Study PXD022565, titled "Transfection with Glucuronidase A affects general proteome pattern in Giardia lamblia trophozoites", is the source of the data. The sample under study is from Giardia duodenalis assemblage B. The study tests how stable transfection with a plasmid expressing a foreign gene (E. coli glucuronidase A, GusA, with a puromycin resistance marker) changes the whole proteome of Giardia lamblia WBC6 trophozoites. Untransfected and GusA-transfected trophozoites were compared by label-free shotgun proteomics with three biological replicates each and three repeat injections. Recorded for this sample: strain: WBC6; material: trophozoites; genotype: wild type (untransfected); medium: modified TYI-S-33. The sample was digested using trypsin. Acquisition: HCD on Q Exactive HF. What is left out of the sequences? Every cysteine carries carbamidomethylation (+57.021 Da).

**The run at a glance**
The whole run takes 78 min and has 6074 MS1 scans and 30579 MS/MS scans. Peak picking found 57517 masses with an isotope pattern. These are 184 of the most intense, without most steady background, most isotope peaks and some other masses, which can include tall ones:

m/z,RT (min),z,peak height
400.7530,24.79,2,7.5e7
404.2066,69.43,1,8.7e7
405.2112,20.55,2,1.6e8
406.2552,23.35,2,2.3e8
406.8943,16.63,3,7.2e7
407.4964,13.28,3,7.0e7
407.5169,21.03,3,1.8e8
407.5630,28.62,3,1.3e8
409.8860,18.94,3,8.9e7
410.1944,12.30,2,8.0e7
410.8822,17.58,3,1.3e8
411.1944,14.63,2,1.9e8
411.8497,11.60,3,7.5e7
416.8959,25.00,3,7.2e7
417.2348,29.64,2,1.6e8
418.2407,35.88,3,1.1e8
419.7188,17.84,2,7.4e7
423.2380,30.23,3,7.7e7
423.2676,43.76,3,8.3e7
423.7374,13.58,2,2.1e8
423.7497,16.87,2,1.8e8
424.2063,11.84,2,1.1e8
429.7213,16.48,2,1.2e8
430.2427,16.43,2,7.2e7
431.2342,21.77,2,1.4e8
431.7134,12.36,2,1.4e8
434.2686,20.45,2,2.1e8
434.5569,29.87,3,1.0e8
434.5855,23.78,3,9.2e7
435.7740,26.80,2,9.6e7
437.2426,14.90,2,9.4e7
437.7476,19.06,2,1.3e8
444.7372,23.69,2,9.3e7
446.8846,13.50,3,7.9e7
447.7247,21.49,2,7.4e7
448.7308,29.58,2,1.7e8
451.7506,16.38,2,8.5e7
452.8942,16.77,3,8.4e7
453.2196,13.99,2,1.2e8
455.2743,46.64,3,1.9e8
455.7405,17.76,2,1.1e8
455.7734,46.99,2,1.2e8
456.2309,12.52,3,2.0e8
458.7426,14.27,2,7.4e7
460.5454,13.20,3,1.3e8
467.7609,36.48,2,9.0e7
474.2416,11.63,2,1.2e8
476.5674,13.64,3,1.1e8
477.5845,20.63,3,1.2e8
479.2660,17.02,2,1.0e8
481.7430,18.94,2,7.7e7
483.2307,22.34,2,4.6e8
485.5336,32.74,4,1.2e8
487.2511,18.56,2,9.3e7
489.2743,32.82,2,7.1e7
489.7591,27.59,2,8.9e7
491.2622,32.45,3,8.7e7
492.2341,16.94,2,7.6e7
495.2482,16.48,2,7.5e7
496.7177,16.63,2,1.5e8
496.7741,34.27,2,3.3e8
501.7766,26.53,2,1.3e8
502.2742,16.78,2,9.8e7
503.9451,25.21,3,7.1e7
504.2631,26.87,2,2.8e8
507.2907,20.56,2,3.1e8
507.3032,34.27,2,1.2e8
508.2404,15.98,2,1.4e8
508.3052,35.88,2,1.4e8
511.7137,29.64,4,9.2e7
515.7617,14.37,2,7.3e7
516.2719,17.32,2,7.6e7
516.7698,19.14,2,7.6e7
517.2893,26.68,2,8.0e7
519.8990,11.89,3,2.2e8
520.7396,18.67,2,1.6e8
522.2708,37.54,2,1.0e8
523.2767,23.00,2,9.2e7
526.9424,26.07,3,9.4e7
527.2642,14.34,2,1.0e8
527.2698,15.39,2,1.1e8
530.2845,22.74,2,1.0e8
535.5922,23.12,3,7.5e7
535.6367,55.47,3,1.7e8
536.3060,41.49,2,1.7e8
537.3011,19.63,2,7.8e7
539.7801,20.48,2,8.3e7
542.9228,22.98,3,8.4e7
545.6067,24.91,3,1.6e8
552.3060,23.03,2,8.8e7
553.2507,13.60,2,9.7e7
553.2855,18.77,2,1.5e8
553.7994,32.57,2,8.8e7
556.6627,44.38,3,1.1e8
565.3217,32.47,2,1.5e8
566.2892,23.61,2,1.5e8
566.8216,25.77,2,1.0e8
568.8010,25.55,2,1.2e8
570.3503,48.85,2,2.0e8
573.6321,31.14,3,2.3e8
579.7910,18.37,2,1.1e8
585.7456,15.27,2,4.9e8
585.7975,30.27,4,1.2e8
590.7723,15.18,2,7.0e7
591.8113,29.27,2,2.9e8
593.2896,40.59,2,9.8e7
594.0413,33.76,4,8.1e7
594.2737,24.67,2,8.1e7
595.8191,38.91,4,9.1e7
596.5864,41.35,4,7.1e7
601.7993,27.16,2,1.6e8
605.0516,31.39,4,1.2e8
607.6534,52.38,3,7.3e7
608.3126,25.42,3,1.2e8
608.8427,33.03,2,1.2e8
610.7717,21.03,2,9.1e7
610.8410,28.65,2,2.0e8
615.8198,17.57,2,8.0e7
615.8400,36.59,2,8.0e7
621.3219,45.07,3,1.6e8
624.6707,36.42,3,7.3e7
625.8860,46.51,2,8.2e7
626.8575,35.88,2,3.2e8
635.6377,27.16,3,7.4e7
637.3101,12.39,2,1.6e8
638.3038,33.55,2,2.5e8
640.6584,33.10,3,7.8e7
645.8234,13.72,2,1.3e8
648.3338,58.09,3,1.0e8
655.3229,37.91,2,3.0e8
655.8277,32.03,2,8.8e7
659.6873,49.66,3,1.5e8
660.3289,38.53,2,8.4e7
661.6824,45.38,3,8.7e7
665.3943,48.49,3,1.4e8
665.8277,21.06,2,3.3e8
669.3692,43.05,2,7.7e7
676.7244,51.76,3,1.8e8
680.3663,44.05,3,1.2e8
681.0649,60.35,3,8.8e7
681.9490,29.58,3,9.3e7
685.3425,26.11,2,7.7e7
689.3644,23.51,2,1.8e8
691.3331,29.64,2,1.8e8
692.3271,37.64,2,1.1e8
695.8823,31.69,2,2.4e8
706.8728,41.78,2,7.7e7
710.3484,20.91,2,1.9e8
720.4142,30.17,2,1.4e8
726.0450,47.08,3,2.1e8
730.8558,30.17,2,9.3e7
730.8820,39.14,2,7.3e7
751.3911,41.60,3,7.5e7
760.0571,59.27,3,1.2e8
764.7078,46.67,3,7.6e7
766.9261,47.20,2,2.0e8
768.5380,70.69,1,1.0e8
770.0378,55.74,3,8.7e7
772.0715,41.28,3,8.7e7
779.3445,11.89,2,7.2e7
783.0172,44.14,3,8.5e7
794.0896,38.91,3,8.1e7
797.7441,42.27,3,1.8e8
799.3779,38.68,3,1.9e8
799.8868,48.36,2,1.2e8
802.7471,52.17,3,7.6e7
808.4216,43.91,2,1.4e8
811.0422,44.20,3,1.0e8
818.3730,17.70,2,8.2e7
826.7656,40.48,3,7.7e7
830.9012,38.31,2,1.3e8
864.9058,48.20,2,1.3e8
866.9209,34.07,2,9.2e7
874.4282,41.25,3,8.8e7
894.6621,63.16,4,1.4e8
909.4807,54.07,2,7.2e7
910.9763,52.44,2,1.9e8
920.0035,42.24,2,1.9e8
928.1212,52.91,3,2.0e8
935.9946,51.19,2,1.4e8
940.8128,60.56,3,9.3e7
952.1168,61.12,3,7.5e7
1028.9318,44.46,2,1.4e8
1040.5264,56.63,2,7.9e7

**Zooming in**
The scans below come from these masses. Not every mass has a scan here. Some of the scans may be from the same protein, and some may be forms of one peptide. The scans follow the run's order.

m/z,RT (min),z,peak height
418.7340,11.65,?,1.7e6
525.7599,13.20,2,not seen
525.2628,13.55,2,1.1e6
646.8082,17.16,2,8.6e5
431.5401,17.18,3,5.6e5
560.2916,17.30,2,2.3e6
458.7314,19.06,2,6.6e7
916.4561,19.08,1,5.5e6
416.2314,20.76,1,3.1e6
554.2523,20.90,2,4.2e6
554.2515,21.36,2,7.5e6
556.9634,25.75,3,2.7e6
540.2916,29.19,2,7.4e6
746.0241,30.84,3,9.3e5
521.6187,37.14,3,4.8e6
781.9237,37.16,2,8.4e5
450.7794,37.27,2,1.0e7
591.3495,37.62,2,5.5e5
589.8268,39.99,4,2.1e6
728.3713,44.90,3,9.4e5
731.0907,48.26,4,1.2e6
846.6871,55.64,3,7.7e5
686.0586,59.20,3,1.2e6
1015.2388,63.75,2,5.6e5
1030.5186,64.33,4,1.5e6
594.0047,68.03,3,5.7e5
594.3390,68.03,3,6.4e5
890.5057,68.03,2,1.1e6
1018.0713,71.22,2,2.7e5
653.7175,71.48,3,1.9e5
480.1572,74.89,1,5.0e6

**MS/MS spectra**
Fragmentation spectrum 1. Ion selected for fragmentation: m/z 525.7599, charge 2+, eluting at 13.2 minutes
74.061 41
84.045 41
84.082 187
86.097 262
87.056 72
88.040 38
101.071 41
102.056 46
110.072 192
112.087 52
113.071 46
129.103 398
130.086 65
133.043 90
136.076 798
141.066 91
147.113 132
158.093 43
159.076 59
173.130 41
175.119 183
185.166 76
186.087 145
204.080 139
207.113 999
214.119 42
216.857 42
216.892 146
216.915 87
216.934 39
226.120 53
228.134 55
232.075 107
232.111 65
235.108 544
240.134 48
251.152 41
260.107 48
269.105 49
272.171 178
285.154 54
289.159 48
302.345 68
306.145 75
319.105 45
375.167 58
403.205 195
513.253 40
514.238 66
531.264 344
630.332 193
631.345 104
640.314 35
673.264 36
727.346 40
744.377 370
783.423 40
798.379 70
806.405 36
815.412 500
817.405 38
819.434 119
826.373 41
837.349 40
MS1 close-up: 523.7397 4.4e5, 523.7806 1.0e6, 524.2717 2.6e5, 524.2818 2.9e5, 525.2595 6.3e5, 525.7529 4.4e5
Matched peaks:
207.113 → a2
136.076 → immonium Y
235.108 → b2
815.412 → y7
744.377 → y6
531.264 → y4
403.205 → y3
630.332 → y5
175.119 → y1
186.087 → int AN
306.145 → b3
87.056 → immonium N
798.379 → y7-17
514.238 → y4-17
228.134 → int VQ
285.154 → int ANV
112.087 → immonium R-17
289.159 → y2
158.093 → y1-17
214.119 → int NV
101.071 → immonium Q
84.045 → immonium Q-17
727.346 → y6-17
513.253 → y4-18
ID: AYANVQNNR via the M+1 peak (99%)

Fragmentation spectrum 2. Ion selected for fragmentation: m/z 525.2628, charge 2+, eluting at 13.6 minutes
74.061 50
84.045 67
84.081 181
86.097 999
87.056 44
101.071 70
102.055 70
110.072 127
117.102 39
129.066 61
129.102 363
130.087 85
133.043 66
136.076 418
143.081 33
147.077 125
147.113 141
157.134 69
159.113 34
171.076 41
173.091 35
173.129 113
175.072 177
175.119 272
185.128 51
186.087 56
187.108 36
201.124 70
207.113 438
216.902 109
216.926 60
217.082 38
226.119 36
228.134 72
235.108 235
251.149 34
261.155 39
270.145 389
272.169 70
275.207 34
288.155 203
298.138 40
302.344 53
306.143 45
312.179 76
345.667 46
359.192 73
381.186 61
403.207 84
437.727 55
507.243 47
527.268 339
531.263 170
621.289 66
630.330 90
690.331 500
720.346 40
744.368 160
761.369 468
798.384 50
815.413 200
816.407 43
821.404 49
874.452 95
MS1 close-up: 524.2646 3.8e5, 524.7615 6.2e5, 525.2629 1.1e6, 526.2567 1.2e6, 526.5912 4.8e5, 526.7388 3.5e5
Matched peaks:
761.369 → b7
207.113 → a2
136.076 → immonium Y
175.119 → y1
235.108 → b2
815.413 → y7
531.263 → y4
744.368 → y6
630.330 → y5
403.207 → y3
101.071 → immonium Q
84.045 → immonium Q-17
798.384 → y7-17
306.143 → b3
87.056 → immonium N
ID: AYANVQNNR (90%)
Probably co-isolated: SSLAYSQHR, charge 2, m/z 524.76; its peaks: b2 175.072, b3 288.155, y2 312.179, b4 359.192, y4 527.268, y5 690.331, y7 874.452

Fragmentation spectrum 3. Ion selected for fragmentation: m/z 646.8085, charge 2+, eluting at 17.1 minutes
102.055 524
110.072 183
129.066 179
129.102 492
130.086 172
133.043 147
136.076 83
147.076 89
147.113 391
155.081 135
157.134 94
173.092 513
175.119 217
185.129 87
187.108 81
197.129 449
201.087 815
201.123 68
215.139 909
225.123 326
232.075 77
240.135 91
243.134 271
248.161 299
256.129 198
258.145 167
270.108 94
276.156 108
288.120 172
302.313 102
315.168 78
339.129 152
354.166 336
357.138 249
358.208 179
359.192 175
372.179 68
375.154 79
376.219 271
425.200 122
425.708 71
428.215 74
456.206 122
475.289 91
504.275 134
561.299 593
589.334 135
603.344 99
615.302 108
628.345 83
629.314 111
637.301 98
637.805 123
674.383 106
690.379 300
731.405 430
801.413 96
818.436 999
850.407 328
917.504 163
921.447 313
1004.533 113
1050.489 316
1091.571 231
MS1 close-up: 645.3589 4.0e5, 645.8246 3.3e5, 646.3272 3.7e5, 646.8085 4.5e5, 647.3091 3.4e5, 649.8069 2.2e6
Matched peaks:
215.139 → a2
102.055 → a1
129.102 → y1-18
147.113 → y1
354.166 → b3-18
850.407 → y7
225.123 → b2-18
1050.489 → y9
921.447 → y8
690.379 → y6
248.161 → y2
243.134 → b2
376.219 → y3
358.208 → y3-18
359.192 → y3-17
130.086 → y1-17
133.043 → immonium C(cam)
589.334 → y5
637.805 → parent-18^2+
425.200 → b4-18
475.289 → y4
315.168 → int TNV
425.708 → y7^2+
372.179 → b3
ID: EIEACTNVQTK (99%)
Probably co-isolated: AESSVSGIGGAQTK, charge 2, m/z 646.33; its peaks: b2 201.087, b3 288.120, b4 375.154, y5 504.275, y6 561.299, y7 674.383, y8 731.405, y9 818.436, y10 917.504, y11 1004.533, y12 1091.571

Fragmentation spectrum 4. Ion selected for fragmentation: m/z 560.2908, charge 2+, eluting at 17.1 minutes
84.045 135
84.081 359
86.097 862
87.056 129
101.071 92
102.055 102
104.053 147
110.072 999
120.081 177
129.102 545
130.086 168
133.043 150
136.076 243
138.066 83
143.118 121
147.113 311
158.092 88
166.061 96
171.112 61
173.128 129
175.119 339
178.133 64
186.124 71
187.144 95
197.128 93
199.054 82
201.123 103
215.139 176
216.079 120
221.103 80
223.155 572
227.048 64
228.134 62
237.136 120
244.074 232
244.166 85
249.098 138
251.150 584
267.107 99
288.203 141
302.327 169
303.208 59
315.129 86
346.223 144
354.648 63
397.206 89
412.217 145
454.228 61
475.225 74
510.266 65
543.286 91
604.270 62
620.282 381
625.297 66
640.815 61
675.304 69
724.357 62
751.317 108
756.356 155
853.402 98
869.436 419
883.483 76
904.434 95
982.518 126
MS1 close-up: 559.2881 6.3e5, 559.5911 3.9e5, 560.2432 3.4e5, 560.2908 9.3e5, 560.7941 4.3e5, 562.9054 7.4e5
Matched peaks:
110.072 → immonium H
86.097 → immonium L/I
251.150 → b2
223.155 → a2
129.102 → y1-18
869.436 → y9
84.081 → immonium K-17
147.113 → y1
136.076 → immonium Y
130.086 → y1-17
756.356 → y8
346.223 → b3-18
982.518 → y10
143.118 → int LG-28
171.112 → int LG
454.228 → y4
ID: HLLGSASSGYK (99%)

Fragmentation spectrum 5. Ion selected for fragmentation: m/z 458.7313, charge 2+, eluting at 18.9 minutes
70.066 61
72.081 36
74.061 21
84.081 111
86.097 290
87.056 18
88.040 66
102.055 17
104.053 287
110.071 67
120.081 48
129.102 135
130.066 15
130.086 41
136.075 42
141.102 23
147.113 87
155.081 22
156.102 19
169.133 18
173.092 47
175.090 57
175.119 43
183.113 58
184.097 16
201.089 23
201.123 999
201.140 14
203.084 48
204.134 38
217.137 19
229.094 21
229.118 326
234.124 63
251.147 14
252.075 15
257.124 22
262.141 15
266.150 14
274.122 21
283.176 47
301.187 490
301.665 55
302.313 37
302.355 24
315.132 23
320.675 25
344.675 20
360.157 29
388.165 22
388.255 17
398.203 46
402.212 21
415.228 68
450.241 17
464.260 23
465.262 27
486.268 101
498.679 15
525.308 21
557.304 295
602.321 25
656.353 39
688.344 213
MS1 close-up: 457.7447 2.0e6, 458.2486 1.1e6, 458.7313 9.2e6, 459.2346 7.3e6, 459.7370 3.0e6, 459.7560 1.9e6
Matched peaks:
201.123 → a2
301.187 → y3
229.118 → b2
557.304 → y6
86.097 → immonium L/I
104.053 → immonium M
688.344 → y7
129.102 → y1-18
84.081 → immonium K-17
486.268 → y5
147.113 → y1
415.228 → y4
88.040 → a1
70.066 → immonium P
175.090 → int MA-28
203.084 → int MA
283.176 → y3-18
398.203 → y4-17
130.086 → y1-17
204.134 → y2
360.157 → b3
257.124 → int AAN
388.165 → int MAAN
155.081 → int PG
274.122 → int MAA
344.675 → y7^2+
87.056 → immonium N
ID: DLMAANPGK (99%)

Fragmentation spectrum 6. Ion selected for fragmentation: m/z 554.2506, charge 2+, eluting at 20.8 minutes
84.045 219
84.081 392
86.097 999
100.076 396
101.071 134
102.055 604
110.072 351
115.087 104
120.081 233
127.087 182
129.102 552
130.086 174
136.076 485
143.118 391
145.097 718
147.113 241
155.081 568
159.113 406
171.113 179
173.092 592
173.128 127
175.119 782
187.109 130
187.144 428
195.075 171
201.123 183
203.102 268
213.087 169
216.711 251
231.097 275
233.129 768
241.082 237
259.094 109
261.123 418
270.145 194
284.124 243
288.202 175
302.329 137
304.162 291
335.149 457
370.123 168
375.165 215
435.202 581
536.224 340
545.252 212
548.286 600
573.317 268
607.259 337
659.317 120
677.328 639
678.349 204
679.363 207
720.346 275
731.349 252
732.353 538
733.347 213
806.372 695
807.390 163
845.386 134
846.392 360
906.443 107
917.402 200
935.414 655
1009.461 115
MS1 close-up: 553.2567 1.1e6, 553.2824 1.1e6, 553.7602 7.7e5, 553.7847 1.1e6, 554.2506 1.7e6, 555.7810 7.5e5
Matched peaks:
86.097 → immonium L/I
175.119 → y1
145.097 → a2
806.372 → y6
935.414 → y7
677.328 → y5
102.055 → immonium E
548.286 → y4
173.092 → b2
435.202 → y3
155.081 → b2-18
304.162 → y2
284.124 → b3-18
84.045 → immonium E-18
545.252 → parent-18^2+
917.402 → y7-18
659.317 → y5-18
ID: ATEEELMER (99%)

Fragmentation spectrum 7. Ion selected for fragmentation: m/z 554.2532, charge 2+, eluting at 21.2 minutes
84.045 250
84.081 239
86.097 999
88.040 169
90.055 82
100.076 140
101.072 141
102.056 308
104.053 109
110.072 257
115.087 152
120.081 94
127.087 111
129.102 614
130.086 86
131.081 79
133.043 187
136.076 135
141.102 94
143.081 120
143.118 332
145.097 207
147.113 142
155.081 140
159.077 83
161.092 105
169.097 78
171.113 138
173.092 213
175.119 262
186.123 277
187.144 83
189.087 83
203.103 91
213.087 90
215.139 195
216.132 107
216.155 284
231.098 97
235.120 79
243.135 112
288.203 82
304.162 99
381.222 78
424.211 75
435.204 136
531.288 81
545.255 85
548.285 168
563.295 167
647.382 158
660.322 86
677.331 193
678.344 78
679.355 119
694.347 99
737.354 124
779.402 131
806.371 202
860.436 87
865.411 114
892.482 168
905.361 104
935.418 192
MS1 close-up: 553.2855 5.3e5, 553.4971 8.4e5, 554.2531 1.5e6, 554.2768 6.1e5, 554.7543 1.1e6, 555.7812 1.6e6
The same precursor as scan 6 and at about the same time. Recurring here: scan 6's b2, y1, y2, y3, y4, y5, y6 and y7.
Matched peaks:
86.097 → immonium L/I
102.056 → immonium E
175.119 → y1
84.045 → immonium E-18
173.092 → b2
145.097 → a2
806.371 → y6
677.331 → y5
935.418 → y7
548.285 → y4
155.081 → b2-18
435.204 → y3
104.053 → immonium M
304.162 → y2
ID: ATEEELMER (99%)

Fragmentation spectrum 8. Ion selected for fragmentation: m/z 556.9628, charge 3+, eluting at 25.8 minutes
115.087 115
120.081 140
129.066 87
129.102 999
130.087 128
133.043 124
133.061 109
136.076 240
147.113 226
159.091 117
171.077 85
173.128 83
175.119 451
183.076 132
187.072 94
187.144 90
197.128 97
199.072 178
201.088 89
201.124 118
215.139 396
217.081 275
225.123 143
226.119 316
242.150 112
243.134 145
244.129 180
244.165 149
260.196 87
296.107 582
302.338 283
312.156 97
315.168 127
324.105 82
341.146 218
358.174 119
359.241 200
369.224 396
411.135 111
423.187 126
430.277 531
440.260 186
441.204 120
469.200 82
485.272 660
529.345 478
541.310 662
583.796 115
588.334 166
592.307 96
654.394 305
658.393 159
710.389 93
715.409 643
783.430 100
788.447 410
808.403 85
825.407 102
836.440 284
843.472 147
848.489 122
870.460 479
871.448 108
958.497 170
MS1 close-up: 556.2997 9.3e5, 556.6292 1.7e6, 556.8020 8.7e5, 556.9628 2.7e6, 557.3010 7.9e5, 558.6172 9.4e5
Matched peaks:
485.272 → b5
715.409 → y7
430.277 → y4
529.345 → y5
175.119 → y1
226.119 → b2-18
341.146 → int PQD
359.241 → y3
244.129 → b2
958.497 → y9
658.393 → y6
843.472 → y8
583.796 → y11-17^2+
242.150 → int LGA
825.407 → b8
592.307 → y11^2+
710.389 → b7
ID: KDLGAPQDQGEVAALR via the M+1 peak (99%)

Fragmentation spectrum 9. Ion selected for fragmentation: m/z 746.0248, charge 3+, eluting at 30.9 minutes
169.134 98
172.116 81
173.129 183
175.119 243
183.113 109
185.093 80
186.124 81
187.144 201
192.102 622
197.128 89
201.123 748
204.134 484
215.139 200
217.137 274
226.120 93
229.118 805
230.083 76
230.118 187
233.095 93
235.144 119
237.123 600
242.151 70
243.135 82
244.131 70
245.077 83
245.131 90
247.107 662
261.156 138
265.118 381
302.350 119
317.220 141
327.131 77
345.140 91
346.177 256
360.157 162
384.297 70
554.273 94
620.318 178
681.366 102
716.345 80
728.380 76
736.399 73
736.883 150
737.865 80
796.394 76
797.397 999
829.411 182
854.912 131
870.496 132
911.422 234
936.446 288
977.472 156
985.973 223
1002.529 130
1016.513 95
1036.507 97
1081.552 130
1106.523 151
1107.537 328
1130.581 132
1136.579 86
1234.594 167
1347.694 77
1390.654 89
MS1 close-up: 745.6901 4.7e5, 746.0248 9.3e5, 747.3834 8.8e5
Matched peaks:
797.397 → y14^2+
201.123 → y4-17^2+
247.107 → b2-18
237.123 → a2
204.134 → y2
265.118 → b2
936.446 → y16^2+
346.177 → b3-18
985.973 → y17^2+
187.144 → int TI-28
215.139 → int TI
977.472 → y17-17^2+
317.220 → y3
854.912 → y15^2+
1036.507 → y18^2+
345.140 → int NET
197.128 → int TI-18
186.124 → y2-18
327.131 → int DPN
ID: YTVYDPNAERNETYTTIGK via the M+1 peak (90%)

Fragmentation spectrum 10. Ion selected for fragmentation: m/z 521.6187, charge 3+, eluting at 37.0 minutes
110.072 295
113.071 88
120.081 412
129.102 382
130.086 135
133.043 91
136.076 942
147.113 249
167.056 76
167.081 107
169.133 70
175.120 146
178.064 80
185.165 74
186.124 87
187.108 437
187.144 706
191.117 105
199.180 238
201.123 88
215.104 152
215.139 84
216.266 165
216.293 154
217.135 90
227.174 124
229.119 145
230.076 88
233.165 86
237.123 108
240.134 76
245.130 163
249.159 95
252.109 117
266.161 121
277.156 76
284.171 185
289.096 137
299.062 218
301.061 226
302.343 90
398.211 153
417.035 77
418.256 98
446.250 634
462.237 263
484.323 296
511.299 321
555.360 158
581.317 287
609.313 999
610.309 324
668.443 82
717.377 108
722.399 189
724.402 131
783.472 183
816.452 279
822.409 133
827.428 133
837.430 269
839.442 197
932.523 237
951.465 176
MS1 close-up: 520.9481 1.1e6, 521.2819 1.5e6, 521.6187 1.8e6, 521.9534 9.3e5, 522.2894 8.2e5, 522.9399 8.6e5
Matched peaks:
609.313 → y5
187.144 → a2
120.081 → immonium F
129.102 → y1-18
462.237 → y4
147.113 → y1
932.523 → y8
722.399 → y6
130.086 → y1-17
133.043 → immonium C(cam)
215.139 → b2
ID: TLCQKPILFPSMK (99%)

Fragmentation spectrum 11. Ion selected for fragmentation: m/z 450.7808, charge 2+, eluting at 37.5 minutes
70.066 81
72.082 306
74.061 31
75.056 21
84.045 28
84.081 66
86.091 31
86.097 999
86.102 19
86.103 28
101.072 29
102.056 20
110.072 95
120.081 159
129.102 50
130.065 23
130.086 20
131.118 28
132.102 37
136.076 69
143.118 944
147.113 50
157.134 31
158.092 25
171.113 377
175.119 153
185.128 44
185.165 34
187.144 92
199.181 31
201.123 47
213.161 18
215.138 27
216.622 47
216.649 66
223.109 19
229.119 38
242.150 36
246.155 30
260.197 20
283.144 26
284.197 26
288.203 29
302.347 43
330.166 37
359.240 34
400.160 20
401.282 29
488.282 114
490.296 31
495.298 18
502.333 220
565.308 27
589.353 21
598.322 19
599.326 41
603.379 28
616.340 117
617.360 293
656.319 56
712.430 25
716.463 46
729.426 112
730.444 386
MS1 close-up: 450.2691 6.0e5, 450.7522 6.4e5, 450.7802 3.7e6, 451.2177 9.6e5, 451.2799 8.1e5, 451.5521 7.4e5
Matched peaks:
86.097 → immonium L/I
143.118 → a2
730.444 → y6
171.113 → b2
72.082 → immonium V
617.360 → y5
502.333 → y4
175.119 → y1
187.144 → int TI-28
201.123 → int LD-28
229.119 → int LD
330.166 → int LDT
185.165 → int VL-28
74.061 → immonium T
401.282 → y3
288.203 → y2
215.138 → int TI
284.197 → b3
158.092 → y1-17
712.430 → y6-18
213.161 → int VL
ID: AVLDTILR (99%)

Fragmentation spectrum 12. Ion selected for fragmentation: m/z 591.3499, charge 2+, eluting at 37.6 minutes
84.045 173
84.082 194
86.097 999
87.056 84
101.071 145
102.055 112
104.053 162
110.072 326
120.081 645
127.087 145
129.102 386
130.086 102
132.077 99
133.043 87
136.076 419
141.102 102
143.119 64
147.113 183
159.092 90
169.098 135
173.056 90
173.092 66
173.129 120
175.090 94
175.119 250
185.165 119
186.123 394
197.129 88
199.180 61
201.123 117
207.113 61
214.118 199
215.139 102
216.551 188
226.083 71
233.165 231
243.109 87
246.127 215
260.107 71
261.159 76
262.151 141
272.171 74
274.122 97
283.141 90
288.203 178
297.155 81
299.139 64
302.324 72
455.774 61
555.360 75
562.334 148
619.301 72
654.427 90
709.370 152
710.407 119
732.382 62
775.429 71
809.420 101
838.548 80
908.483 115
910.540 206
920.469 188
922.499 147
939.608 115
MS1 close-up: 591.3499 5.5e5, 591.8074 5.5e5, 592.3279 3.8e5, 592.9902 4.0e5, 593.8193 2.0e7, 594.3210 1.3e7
Matched peaks:
86.097 → immonium L/I
175.119 → y1
910.540 → b9
84.045 → immonium Q-17
101.071 → immonium Q
939.608 → y9
654.427 → y6
243.109 → b2
87.056 → a1
838.548 → y8
555.360 → y5
272.171 → y2
226.083 → b2-17
ID: NQTALVAVLPR (90%)

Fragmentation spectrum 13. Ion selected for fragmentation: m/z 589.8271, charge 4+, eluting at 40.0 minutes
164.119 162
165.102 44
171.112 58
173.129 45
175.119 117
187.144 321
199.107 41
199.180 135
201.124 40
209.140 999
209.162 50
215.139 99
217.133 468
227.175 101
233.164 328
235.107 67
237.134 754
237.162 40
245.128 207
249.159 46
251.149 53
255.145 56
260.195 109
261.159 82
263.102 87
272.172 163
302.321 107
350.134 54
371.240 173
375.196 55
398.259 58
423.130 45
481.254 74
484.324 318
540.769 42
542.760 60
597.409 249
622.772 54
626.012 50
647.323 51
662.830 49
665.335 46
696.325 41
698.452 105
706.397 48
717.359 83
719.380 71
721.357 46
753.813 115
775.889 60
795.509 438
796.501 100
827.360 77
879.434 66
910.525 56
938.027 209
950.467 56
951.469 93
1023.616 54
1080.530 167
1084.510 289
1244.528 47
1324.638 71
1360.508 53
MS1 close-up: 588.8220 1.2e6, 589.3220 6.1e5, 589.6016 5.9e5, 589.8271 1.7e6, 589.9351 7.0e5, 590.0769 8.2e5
Matched peaks:
209.140 → a2
237.134 → b2
217.133 → int PF-28
795.509 → y7
187.144 → int TL-28
484.324 → y4
597.409 → y5
938.027 → y17^2+
245.128 → int PF
371.240 → y3
272.172 → y2
199.180 → int LI-28
175.119 → y1
698.452 → y6
227.175 → int LI
215.139 → int TL
481.254 → b4
398.259 → y7^2+
171.112 → int PT-28
255.145 → y2-17
910.525 → y8
1023.616 → y9
647.323 → b6-18
665.335 → b6
199.107 → int PT
ID: HVPFPSVSSHEKLDPTLIVPR via the M+1 peak (99%)

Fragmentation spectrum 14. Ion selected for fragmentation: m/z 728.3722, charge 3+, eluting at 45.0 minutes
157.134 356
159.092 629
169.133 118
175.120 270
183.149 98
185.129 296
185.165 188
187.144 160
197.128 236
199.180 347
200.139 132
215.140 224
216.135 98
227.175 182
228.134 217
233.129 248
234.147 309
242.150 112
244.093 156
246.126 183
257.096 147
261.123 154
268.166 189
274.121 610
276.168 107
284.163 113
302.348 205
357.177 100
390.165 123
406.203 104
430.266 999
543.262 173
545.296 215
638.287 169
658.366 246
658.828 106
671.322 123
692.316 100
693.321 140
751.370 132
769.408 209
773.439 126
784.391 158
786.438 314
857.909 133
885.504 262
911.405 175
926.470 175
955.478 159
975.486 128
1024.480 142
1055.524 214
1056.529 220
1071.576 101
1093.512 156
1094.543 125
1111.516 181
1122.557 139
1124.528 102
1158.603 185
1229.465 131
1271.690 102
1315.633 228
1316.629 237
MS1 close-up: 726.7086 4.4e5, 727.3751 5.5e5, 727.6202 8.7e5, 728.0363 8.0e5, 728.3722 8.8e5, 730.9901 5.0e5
Matched peaks:
430.266 → y4
159.092 → immonium W
274.121 → b2
786.438 → y7
234.147 → y2
885.504 → y8
658.366 → y6
545.296 → y5
769.408 → y7-17
1158.603 → y10
246.126 → a2
1111.516 → b10
911.405 → b8
1093.512 → b10-18
1024.480 → b9
1271.690 → y11
1071.576 → y9
357.177 → int QLD
216.135 → y2-18
ID: LCVNESHALSWVQLDPVSK via the M+1 peak (99%)

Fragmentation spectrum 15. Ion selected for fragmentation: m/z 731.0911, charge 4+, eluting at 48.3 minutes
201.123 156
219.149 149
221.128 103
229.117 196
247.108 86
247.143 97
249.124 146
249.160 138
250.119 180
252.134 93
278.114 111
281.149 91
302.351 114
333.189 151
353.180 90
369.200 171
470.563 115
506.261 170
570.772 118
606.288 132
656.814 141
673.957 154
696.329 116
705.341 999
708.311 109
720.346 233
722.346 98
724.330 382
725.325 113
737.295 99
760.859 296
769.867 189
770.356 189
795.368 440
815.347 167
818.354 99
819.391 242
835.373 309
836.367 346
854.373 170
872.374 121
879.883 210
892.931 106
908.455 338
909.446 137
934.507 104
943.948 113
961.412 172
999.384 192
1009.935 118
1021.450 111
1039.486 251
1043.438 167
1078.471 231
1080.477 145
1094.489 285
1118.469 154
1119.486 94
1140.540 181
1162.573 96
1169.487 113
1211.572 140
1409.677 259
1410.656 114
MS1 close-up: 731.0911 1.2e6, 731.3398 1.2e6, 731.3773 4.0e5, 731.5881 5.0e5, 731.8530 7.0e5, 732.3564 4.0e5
Matched peaks:
705.341 → y13^2+
795.368 → y7
724.330 → y6
908.455 → y8
760.859 → y14-18^2+
1409.677 → y13
1039.486 → y9
819.391 → y15^2+
229.117 → int VE
769.867 → y14^2+
1140.540 → y10
369.200 → y3
854.373 → b9-18
506.261 → y4
201.123 → int VE-28
1118.469 → b11-18
219.149 → int FV-28
249.124 → int TF
656.814 → y12^2+
1211.572 → y11
606.288 → y11^2+
872.374 → b9
570.772 → y10^2+
696.329 → y13-18^2+
470.563 → y13^3+
892.931 → y16^2+
221.128 → int TF-28
247.143 → int FV
ID: VSGSYSYGAYTFVEPTATMLASMHGHR via the M+1 peak (99%)

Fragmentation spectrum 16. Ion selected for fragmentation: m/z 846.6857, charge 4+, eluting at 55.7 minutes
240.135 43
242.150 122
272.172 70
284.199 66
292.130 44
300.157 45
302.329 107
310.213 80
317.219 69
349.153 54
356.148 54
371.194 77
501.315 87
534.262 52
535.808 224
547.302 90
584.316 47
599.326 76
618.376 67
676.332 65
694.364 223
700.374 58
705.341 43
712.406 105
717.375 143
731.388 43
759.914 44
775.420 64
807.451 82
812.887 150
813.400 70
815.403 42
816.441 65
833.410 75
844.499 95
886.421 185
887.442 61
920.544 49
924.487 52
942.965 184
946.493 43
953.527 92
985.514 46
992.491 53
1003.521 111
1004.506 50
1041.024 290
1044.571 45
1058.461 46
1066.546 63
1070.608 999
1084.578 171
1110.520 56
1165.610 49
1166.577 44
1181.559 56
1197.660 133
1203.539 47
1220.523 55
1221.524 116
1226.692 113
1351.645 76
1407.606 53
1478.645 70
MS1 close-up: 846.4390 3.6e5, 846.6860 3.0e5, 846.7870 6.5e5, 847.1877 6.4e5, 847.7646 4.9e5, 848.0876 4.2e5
Matched peaks: -
ID: unknown

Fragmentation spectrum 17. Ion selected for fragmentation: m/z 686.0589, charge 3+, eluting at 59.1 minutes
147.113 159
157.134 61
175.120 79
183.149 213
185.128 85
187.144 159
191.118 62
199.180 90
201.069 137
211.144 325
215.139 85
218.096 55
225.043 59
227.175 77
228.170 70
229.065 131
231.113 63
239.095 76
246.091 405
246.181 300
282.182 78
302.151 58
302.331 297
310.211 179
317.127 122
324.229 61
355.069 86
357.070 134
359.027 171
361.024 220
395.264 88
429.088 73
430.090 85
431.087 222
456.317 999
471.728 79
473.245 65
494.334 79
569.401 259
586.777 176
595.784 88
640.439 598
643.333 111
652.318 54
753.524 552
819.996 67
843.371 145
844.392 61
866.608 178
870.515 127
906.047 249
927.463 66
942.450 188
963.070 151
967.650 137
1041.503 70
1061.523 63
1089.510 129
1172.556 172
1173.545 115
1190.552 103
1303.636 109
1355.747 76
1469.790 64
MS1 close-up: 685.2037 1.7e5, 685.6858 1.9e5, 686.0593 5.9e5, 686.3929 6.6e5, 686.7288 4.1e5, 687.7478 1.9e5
Matched peaks:
456.317 → y4
640.439 → y6
753.524 → y7
246.091 → b2
211.144 → int LP
246.181 → y2
569.401 → y5
906.047 → y17^2+
183.149 → int LP-28
942.450 → b9
310.211 → int PIV
866.608 → y8
586.777 → b11-18^2+
1172.556 → b11-18
187.144 → int TL-28
147.113 → y1
963.070 → y18^2+
843.371 → b8
967.650 → y9
229.065 → b2-17
1089.510 → b10
870.515 → y16^2+
317.127 → b3
1173.545 → b11-17
643.333 → b12-18^2+
1303.636 → b12
1190.552 → b11
199.180 → int LL-28
595.784 → b11^2+
395.264 → int LALP
215.139 → int TL
185.128 → int LA
471.728 → b9^2+
282.182 → int ALP
227.175 → int LL
228.170 → y2-18
819.996 → y15^2+
1061.523 → a10
324.229 → int LPI
157.134 → int LA-28
218.096 → a2
652.318 → b12^2+
ID: MNATGRPDVFTLLALPIVK (99%)

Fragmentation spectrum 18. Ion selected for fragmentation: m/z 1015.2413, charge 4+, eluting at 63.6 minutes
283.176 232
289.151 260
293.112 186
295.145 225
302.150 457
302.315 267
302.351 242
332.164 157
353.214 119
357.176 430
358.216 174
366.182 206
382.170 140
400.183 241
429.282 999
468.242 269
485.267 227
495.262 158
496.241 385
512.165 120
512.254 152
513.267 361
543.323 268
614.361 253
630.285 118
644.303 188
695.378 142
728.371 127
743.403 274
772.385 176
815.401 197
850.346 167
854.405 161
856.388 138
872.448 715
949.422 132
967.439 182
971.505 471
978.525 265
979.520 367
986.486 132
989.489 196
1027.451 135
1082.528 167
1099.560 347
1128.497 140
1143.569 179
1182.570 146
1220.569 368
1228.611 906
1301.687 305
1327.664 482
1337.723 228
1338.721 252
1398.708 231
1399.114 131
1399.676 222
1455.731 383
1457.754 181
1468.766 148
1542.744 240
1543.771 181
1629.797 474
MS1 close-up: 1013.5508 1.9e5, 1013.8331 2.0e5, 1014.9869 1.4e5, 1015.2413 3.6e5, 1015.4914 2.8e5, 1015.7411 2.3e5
Matched peaks:
429.282 → y4
1228.611 → y11
872.448 → y8
1327.664 → y12
1629.797 → y16
971.505 → y9
357.176 → int DQL
496.241 → b5-17
1455.731 → y14
513.267 → b5
1099.560 → y10
743.403 → y7
543.323 → y5
614.361 → y6
400.183 → b4
1542.744 → y15
283.176 → int PGK
1398.708 → y13
485.267 → a5
815.401 → y16^2+
644.303 → b6
293.112 → int EY
1082.528 → y10-17
495.262 → b5-18
332.164 → int LMS
382.170 → b4-18
728.371 → y14^2+
ID: GVDQLMSLLESLCKGEYECTLSSGAVEQVEEANPGKK via the M+2 peak (90%)

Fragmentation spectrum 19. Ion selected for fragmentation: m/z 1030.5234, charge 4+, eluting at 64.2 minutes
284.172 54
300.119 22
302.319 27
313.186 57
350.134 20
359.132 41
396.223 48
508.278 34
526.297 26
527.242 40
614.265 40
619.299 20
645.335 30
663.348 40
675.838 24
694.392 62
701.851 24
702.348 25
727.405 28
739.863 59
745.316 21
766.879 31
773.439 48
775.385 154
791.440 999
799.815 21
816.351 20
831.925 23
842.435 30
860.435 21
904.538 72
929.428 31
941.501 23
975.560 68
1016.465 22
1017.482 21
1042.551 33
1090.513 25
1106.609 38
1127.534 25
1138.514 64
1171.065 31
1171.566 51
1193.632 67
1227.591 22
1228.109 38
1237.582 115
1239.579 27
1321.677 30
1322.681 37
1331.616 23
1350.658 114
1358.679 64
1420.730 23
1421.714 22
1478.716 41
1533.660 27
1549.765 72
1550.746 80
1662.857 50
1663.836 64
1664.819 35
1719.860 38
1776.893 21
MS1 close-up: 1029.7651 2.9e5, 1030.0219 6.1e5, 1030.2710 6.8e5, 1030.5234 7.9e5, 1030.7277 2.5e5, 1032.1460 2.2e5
Matched peaks:
791.440 → y7
775.385 → b13^2+
1237.582 → b10
1350.658 → b11
1549.765 → b13
904.538 → y8
975.560 → y9
1193.632 → y11
1138.514 → b9
694.392 → y6
739.863 → b12^2+
313.186 → int LQA
284.172 → y2
1171.566 → y22^2+ 13C
1662.857 → b14
396.223 → y7^2+
773.439 → y7-18
1478.716 → b12
527.242 → int PSDVQ
1719.860 → y16
1106.609 → y10
1322.681 → y12 13C
508.278 → y4-18
1171.065 → y22^2+
766.879 → b13-17^2+
645.335 → int PPALEH
1321.677 → y12
526.297 → y4
1127.534 → y21^2+
675.838 → b11^2+
831.925 → b14^2+
300.119 → int PSD
1227.591 → y23^2+
860.435 → y16^2+
619.299 → b10^2+
350.134 → b3
ID: FSDFNLREEVLQAIISNGFESPSDVQSMAIPPALEHK via the M+3 peak (95%)

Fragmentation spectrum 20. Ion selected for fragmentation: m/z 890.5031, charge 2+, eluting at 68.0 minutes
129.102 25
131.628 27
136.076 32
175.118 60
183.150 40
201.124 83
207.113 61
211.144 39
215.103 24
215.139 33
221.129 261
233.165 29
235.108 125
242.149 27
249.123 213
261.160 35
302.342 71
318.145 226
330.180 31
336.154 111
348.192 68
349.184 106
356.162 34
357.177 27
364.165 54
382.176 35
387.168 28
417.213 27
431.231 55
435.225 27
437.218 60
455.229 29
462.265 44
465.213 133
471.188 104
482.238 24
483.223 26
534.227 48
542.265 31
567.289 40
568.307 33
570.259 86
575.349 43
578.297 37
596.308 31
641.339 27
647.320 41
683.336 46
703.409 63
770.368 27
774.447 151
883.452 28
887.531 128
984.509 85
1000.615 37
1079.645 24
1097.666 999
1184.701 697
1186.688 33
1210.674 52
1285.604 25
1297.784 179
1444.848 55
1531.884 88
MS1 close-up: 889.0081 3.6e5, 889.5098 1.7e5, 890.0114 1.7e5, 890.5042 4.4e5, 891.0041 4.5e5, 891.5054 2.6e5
Matched peaks:
1097.666 → y10
1184.701 → y11
221.129 → a2
318.145 → b3-18
249.123 → b2
1297.784 → y12
774.447 → y7
465.213 → b4-18
887.531 → y8
235.108 → int FS
336.154 → b3
349.184 → y3
1531.884 → y14
201.124 → int LS
348.192 → int SFL
703.409 → y6
207.113 → int FS-28
175.118 → y1
1444.848 → y13
364.165 → int FSF-18
683.336 → b6
462.265 → y4
575.349 → y5
183.150 → int PI-28
211.144 → int PI
1000.615 → y9
578.297 → b5-18
382.176 → int FSF
261.160 → int FL
330.180 → int SFL-18
596.308 → b5
455.229 → a4
233.165 → int FL-28
242.149 → int QL
435.225 → int SFLS
483.223 → b4
1079.645 → y10-18
ID: TFSFLSPIIAQLISSR (99%)

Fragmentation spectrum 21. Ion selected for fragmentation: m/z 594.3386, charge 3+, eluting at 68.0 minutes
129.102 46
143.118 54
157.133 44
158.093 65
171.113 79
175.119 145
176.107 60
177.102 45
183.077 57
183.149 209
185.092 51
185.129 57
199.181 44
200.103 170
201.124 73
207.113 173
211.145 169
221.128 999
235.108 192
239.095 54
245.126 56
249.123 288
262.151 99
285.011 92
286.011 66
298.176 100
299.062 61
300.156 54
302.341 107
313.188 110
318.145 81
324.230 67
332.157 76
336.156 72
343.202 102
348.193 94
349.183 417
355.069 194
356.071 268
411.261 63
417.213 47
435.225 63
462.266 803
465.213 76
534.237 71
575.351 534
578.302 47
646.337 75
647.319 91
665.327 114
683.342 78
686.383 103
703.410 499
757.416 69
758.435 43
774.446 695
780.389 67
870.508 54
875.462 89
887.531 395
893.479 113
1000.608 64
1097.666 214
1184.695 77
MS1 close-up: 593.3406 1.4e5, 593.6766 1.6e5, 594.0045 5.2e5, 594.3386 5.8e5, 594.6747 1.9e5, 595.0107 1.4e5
Matched peaks:
221.128 → a2
462.266 → y4
774.446 → y7
575.351 → y5
703.410 → y6
349.183 → y3
887.531 → y8
249.123 → b2
1097.666 → y10
183.149 → int PI-28
235.108 → int FS
207.113 → int FS-28
200.103 → int AQ
211.145 → int PI
175.119 → y1
665.327 → b6-18
893.479 → b8
313.188 → int IAQ
686.383 → y6-17
343.202 → y6-18^2+
298.176 → int LSP
262.151 → y2
348.193 → int SFL
875.462 → b8-18
318.145 → b3-18
683.342 → b6
1184.695 → y11
332.157 → y3-17
465.213 → b4-18
201.124 → int LS
336.156 → b3
757.416 → y7-17
780.389 → b7
324.230 → int PII
158.093 → y1-17
1000.608 → y9
411.261 → int LSPI
435.225 → int SFLS
185.129 → int IA
245.126 → y2-17
870.508 → y8-17
185.092 → int SP
578.302 → b5-18
157.133 → int IA-28
ID: TFSFLSPIIAQLISSR via the M+1 peak (99%)

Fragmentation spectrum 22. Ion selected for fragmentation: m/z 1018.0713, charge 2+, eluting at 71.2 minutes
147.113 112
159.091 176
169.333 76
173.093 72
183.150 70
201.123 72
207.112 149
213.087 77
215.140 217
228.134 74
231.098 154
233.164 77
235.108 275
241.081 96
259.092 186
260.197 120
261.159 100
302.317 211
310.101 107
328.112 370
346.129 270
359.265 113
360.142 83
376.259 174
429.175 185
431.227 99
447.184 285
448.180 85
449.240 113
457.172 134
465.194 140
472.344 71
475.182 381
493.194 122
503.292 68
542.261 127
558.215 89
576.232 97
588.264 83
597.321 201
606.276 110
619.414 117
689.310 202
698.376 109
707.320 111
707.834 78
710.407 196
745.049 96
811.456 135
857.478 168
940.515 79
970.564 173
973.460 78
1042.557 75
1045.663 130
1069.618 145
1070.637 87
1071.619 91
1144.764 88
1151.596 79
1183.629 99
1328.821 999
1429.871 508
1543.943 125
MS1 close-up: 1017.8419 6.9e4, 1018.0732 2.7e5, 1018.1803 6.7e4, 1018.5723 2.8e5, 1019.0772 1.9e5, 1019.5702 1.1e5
Matched peaks:
1328.821 → y12
1429.871 → y13
475.182 → b4-18
328.112 → b3-18
235.108 → int SF
346.129 → b3
215.140 → int IT
689.310 → b6-18
597.321 → int PSVAEL
259.092 → b2
231.098 → a2
207.112 → int SF-28
465.194 → a4
1045.663 → y9
493.194 → b4
260.197 → y2
619.414 → y5
359.265 → y3
449.240 → int SFIT
147.113 → y1
707.320 → b6
606.276 → b5
261.159 → int FI
241.081 → b2-18
588.264 → b5-18
233.164 → int FI-28
472.344 → y4
ID: EESFITPSVAELIFIVLK (99%)

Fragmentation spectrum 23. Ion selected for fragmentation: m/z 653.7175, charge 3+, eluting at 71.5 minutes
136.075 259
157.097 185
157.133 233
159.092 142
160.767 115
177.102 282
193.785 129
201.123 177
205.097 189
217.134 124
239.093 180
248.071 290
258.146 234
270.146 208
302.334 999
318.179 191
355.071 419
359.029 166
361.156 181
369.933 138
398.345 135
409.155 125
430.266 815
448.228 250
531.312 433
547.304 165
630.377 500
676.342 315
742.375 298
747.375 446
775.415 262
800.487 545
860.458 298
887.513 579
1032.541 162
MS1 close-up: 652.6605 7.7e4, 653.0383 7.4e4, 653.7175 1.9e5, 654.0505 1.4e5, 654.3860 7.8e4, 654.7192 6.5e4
Matched peaks:
430.266 → y4
887.513 → y9
800.487 → y8
630.377 → y6
531.312 → y5
177.102 → a2
775.415 → b7
258.146 → int ISG
318.179 → b3
205.097 → b2
ID: GFIQVVMIAISGIVTPSVK (90%)

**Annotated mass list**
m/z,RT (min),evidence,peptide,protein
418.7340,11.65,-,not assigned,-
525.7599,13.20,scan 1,AYANVQNNR via the M+1 peak,Uncharacterized protein (A0A132NWY5)
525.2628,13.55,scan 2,AYANVQNNR,Uncharacterized protein (A0A132NWY5)
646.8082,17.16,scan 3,EIEACTNVQTK,-
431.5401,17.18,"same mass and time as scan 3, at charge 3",EIEACTNVQTK,-
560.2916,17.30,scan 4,HLLGSASSGYK,Uncharacterized protein (A0A132NWY5)
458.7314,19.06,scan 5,DLMAANPGK,-
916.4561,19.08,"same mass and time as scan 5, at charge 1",DLMAANPGK,-
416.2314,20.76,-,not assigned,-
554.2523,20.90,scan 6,ATEEELMER,Uncharacterized protein (A0A132NWY5)
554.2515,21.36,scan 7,ATEEELMER,Uncharacterized protein (A0A132NWY5)
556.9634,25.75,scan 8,KDLGAPQDQGEVAALR via the M+1 peak,-
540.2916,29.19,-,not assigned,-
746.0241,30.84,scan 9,YTVYDPNAERNETYTTIGK via the M+1 peak,Uncharacterized protein (A0A132NWY5)
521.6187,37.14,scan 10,TLCQKPILFPSMK,Uncharacterized protein (A0A132NWY5)
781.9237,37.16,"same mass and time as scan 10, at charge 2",TLCQKPILFPSMK,Uncharacterized protein (A0A132NWY5)
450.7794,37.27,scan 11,AVLDTILR,-
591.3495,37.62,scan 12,NQTALVAVLPR,-
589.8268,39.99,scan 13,HVPFPSVSSHEKLDPTLIVPR via the M+1 peak,-
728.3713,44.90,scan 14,LCVNESHALSWVQLDPVSK via the M+1 peak,-
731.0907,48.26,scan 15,VSGSYSYGAYTFVEPTATMLASMHGHR via the M+1 peak,-
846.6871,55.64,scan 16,not assigned,-
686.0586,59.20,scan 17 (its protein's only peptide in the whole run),MNATGRPDVFTLLALPIVK,non-specific serine/threonine protein kinase (A0A132NS62) (rests on one peptide)
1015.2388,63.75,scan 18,GVDQLMSLLESLCKGEYECTLSSGAVEQVEEANPGKK via the M+2 peak,-
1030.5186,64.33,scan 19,FSDFNLREEVLQAIISNGFESPSDVQSMAIPPALEHK via the M+3 peak,-
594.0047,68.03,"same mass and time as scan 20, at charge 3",TFSFLSPIIAQLISSR,-
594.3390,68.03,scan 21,TFSFLSPIIAQLISSR via the M+1 peak,-
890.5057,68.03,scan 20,TFSFLSPIIAQLISSR,-
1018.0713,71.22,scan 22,EESFITPSVAELIFIVLK,Uncharacterized protein (A0A132NWY5)
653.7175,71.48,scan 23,GFIQVVMIAISGIVTPSVK,-
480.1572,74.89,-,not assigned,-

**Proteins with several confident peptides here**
- Scans 1, 2, 4, 6, 7, 9, 10 and 22: 6 peptides of Uncharacterized protein (QR46_1405, A0A132NWY5). These scans cover residues 169-181, 200-217, 249-259, 573-591, 741-749 and 824-832 of its 886 residues.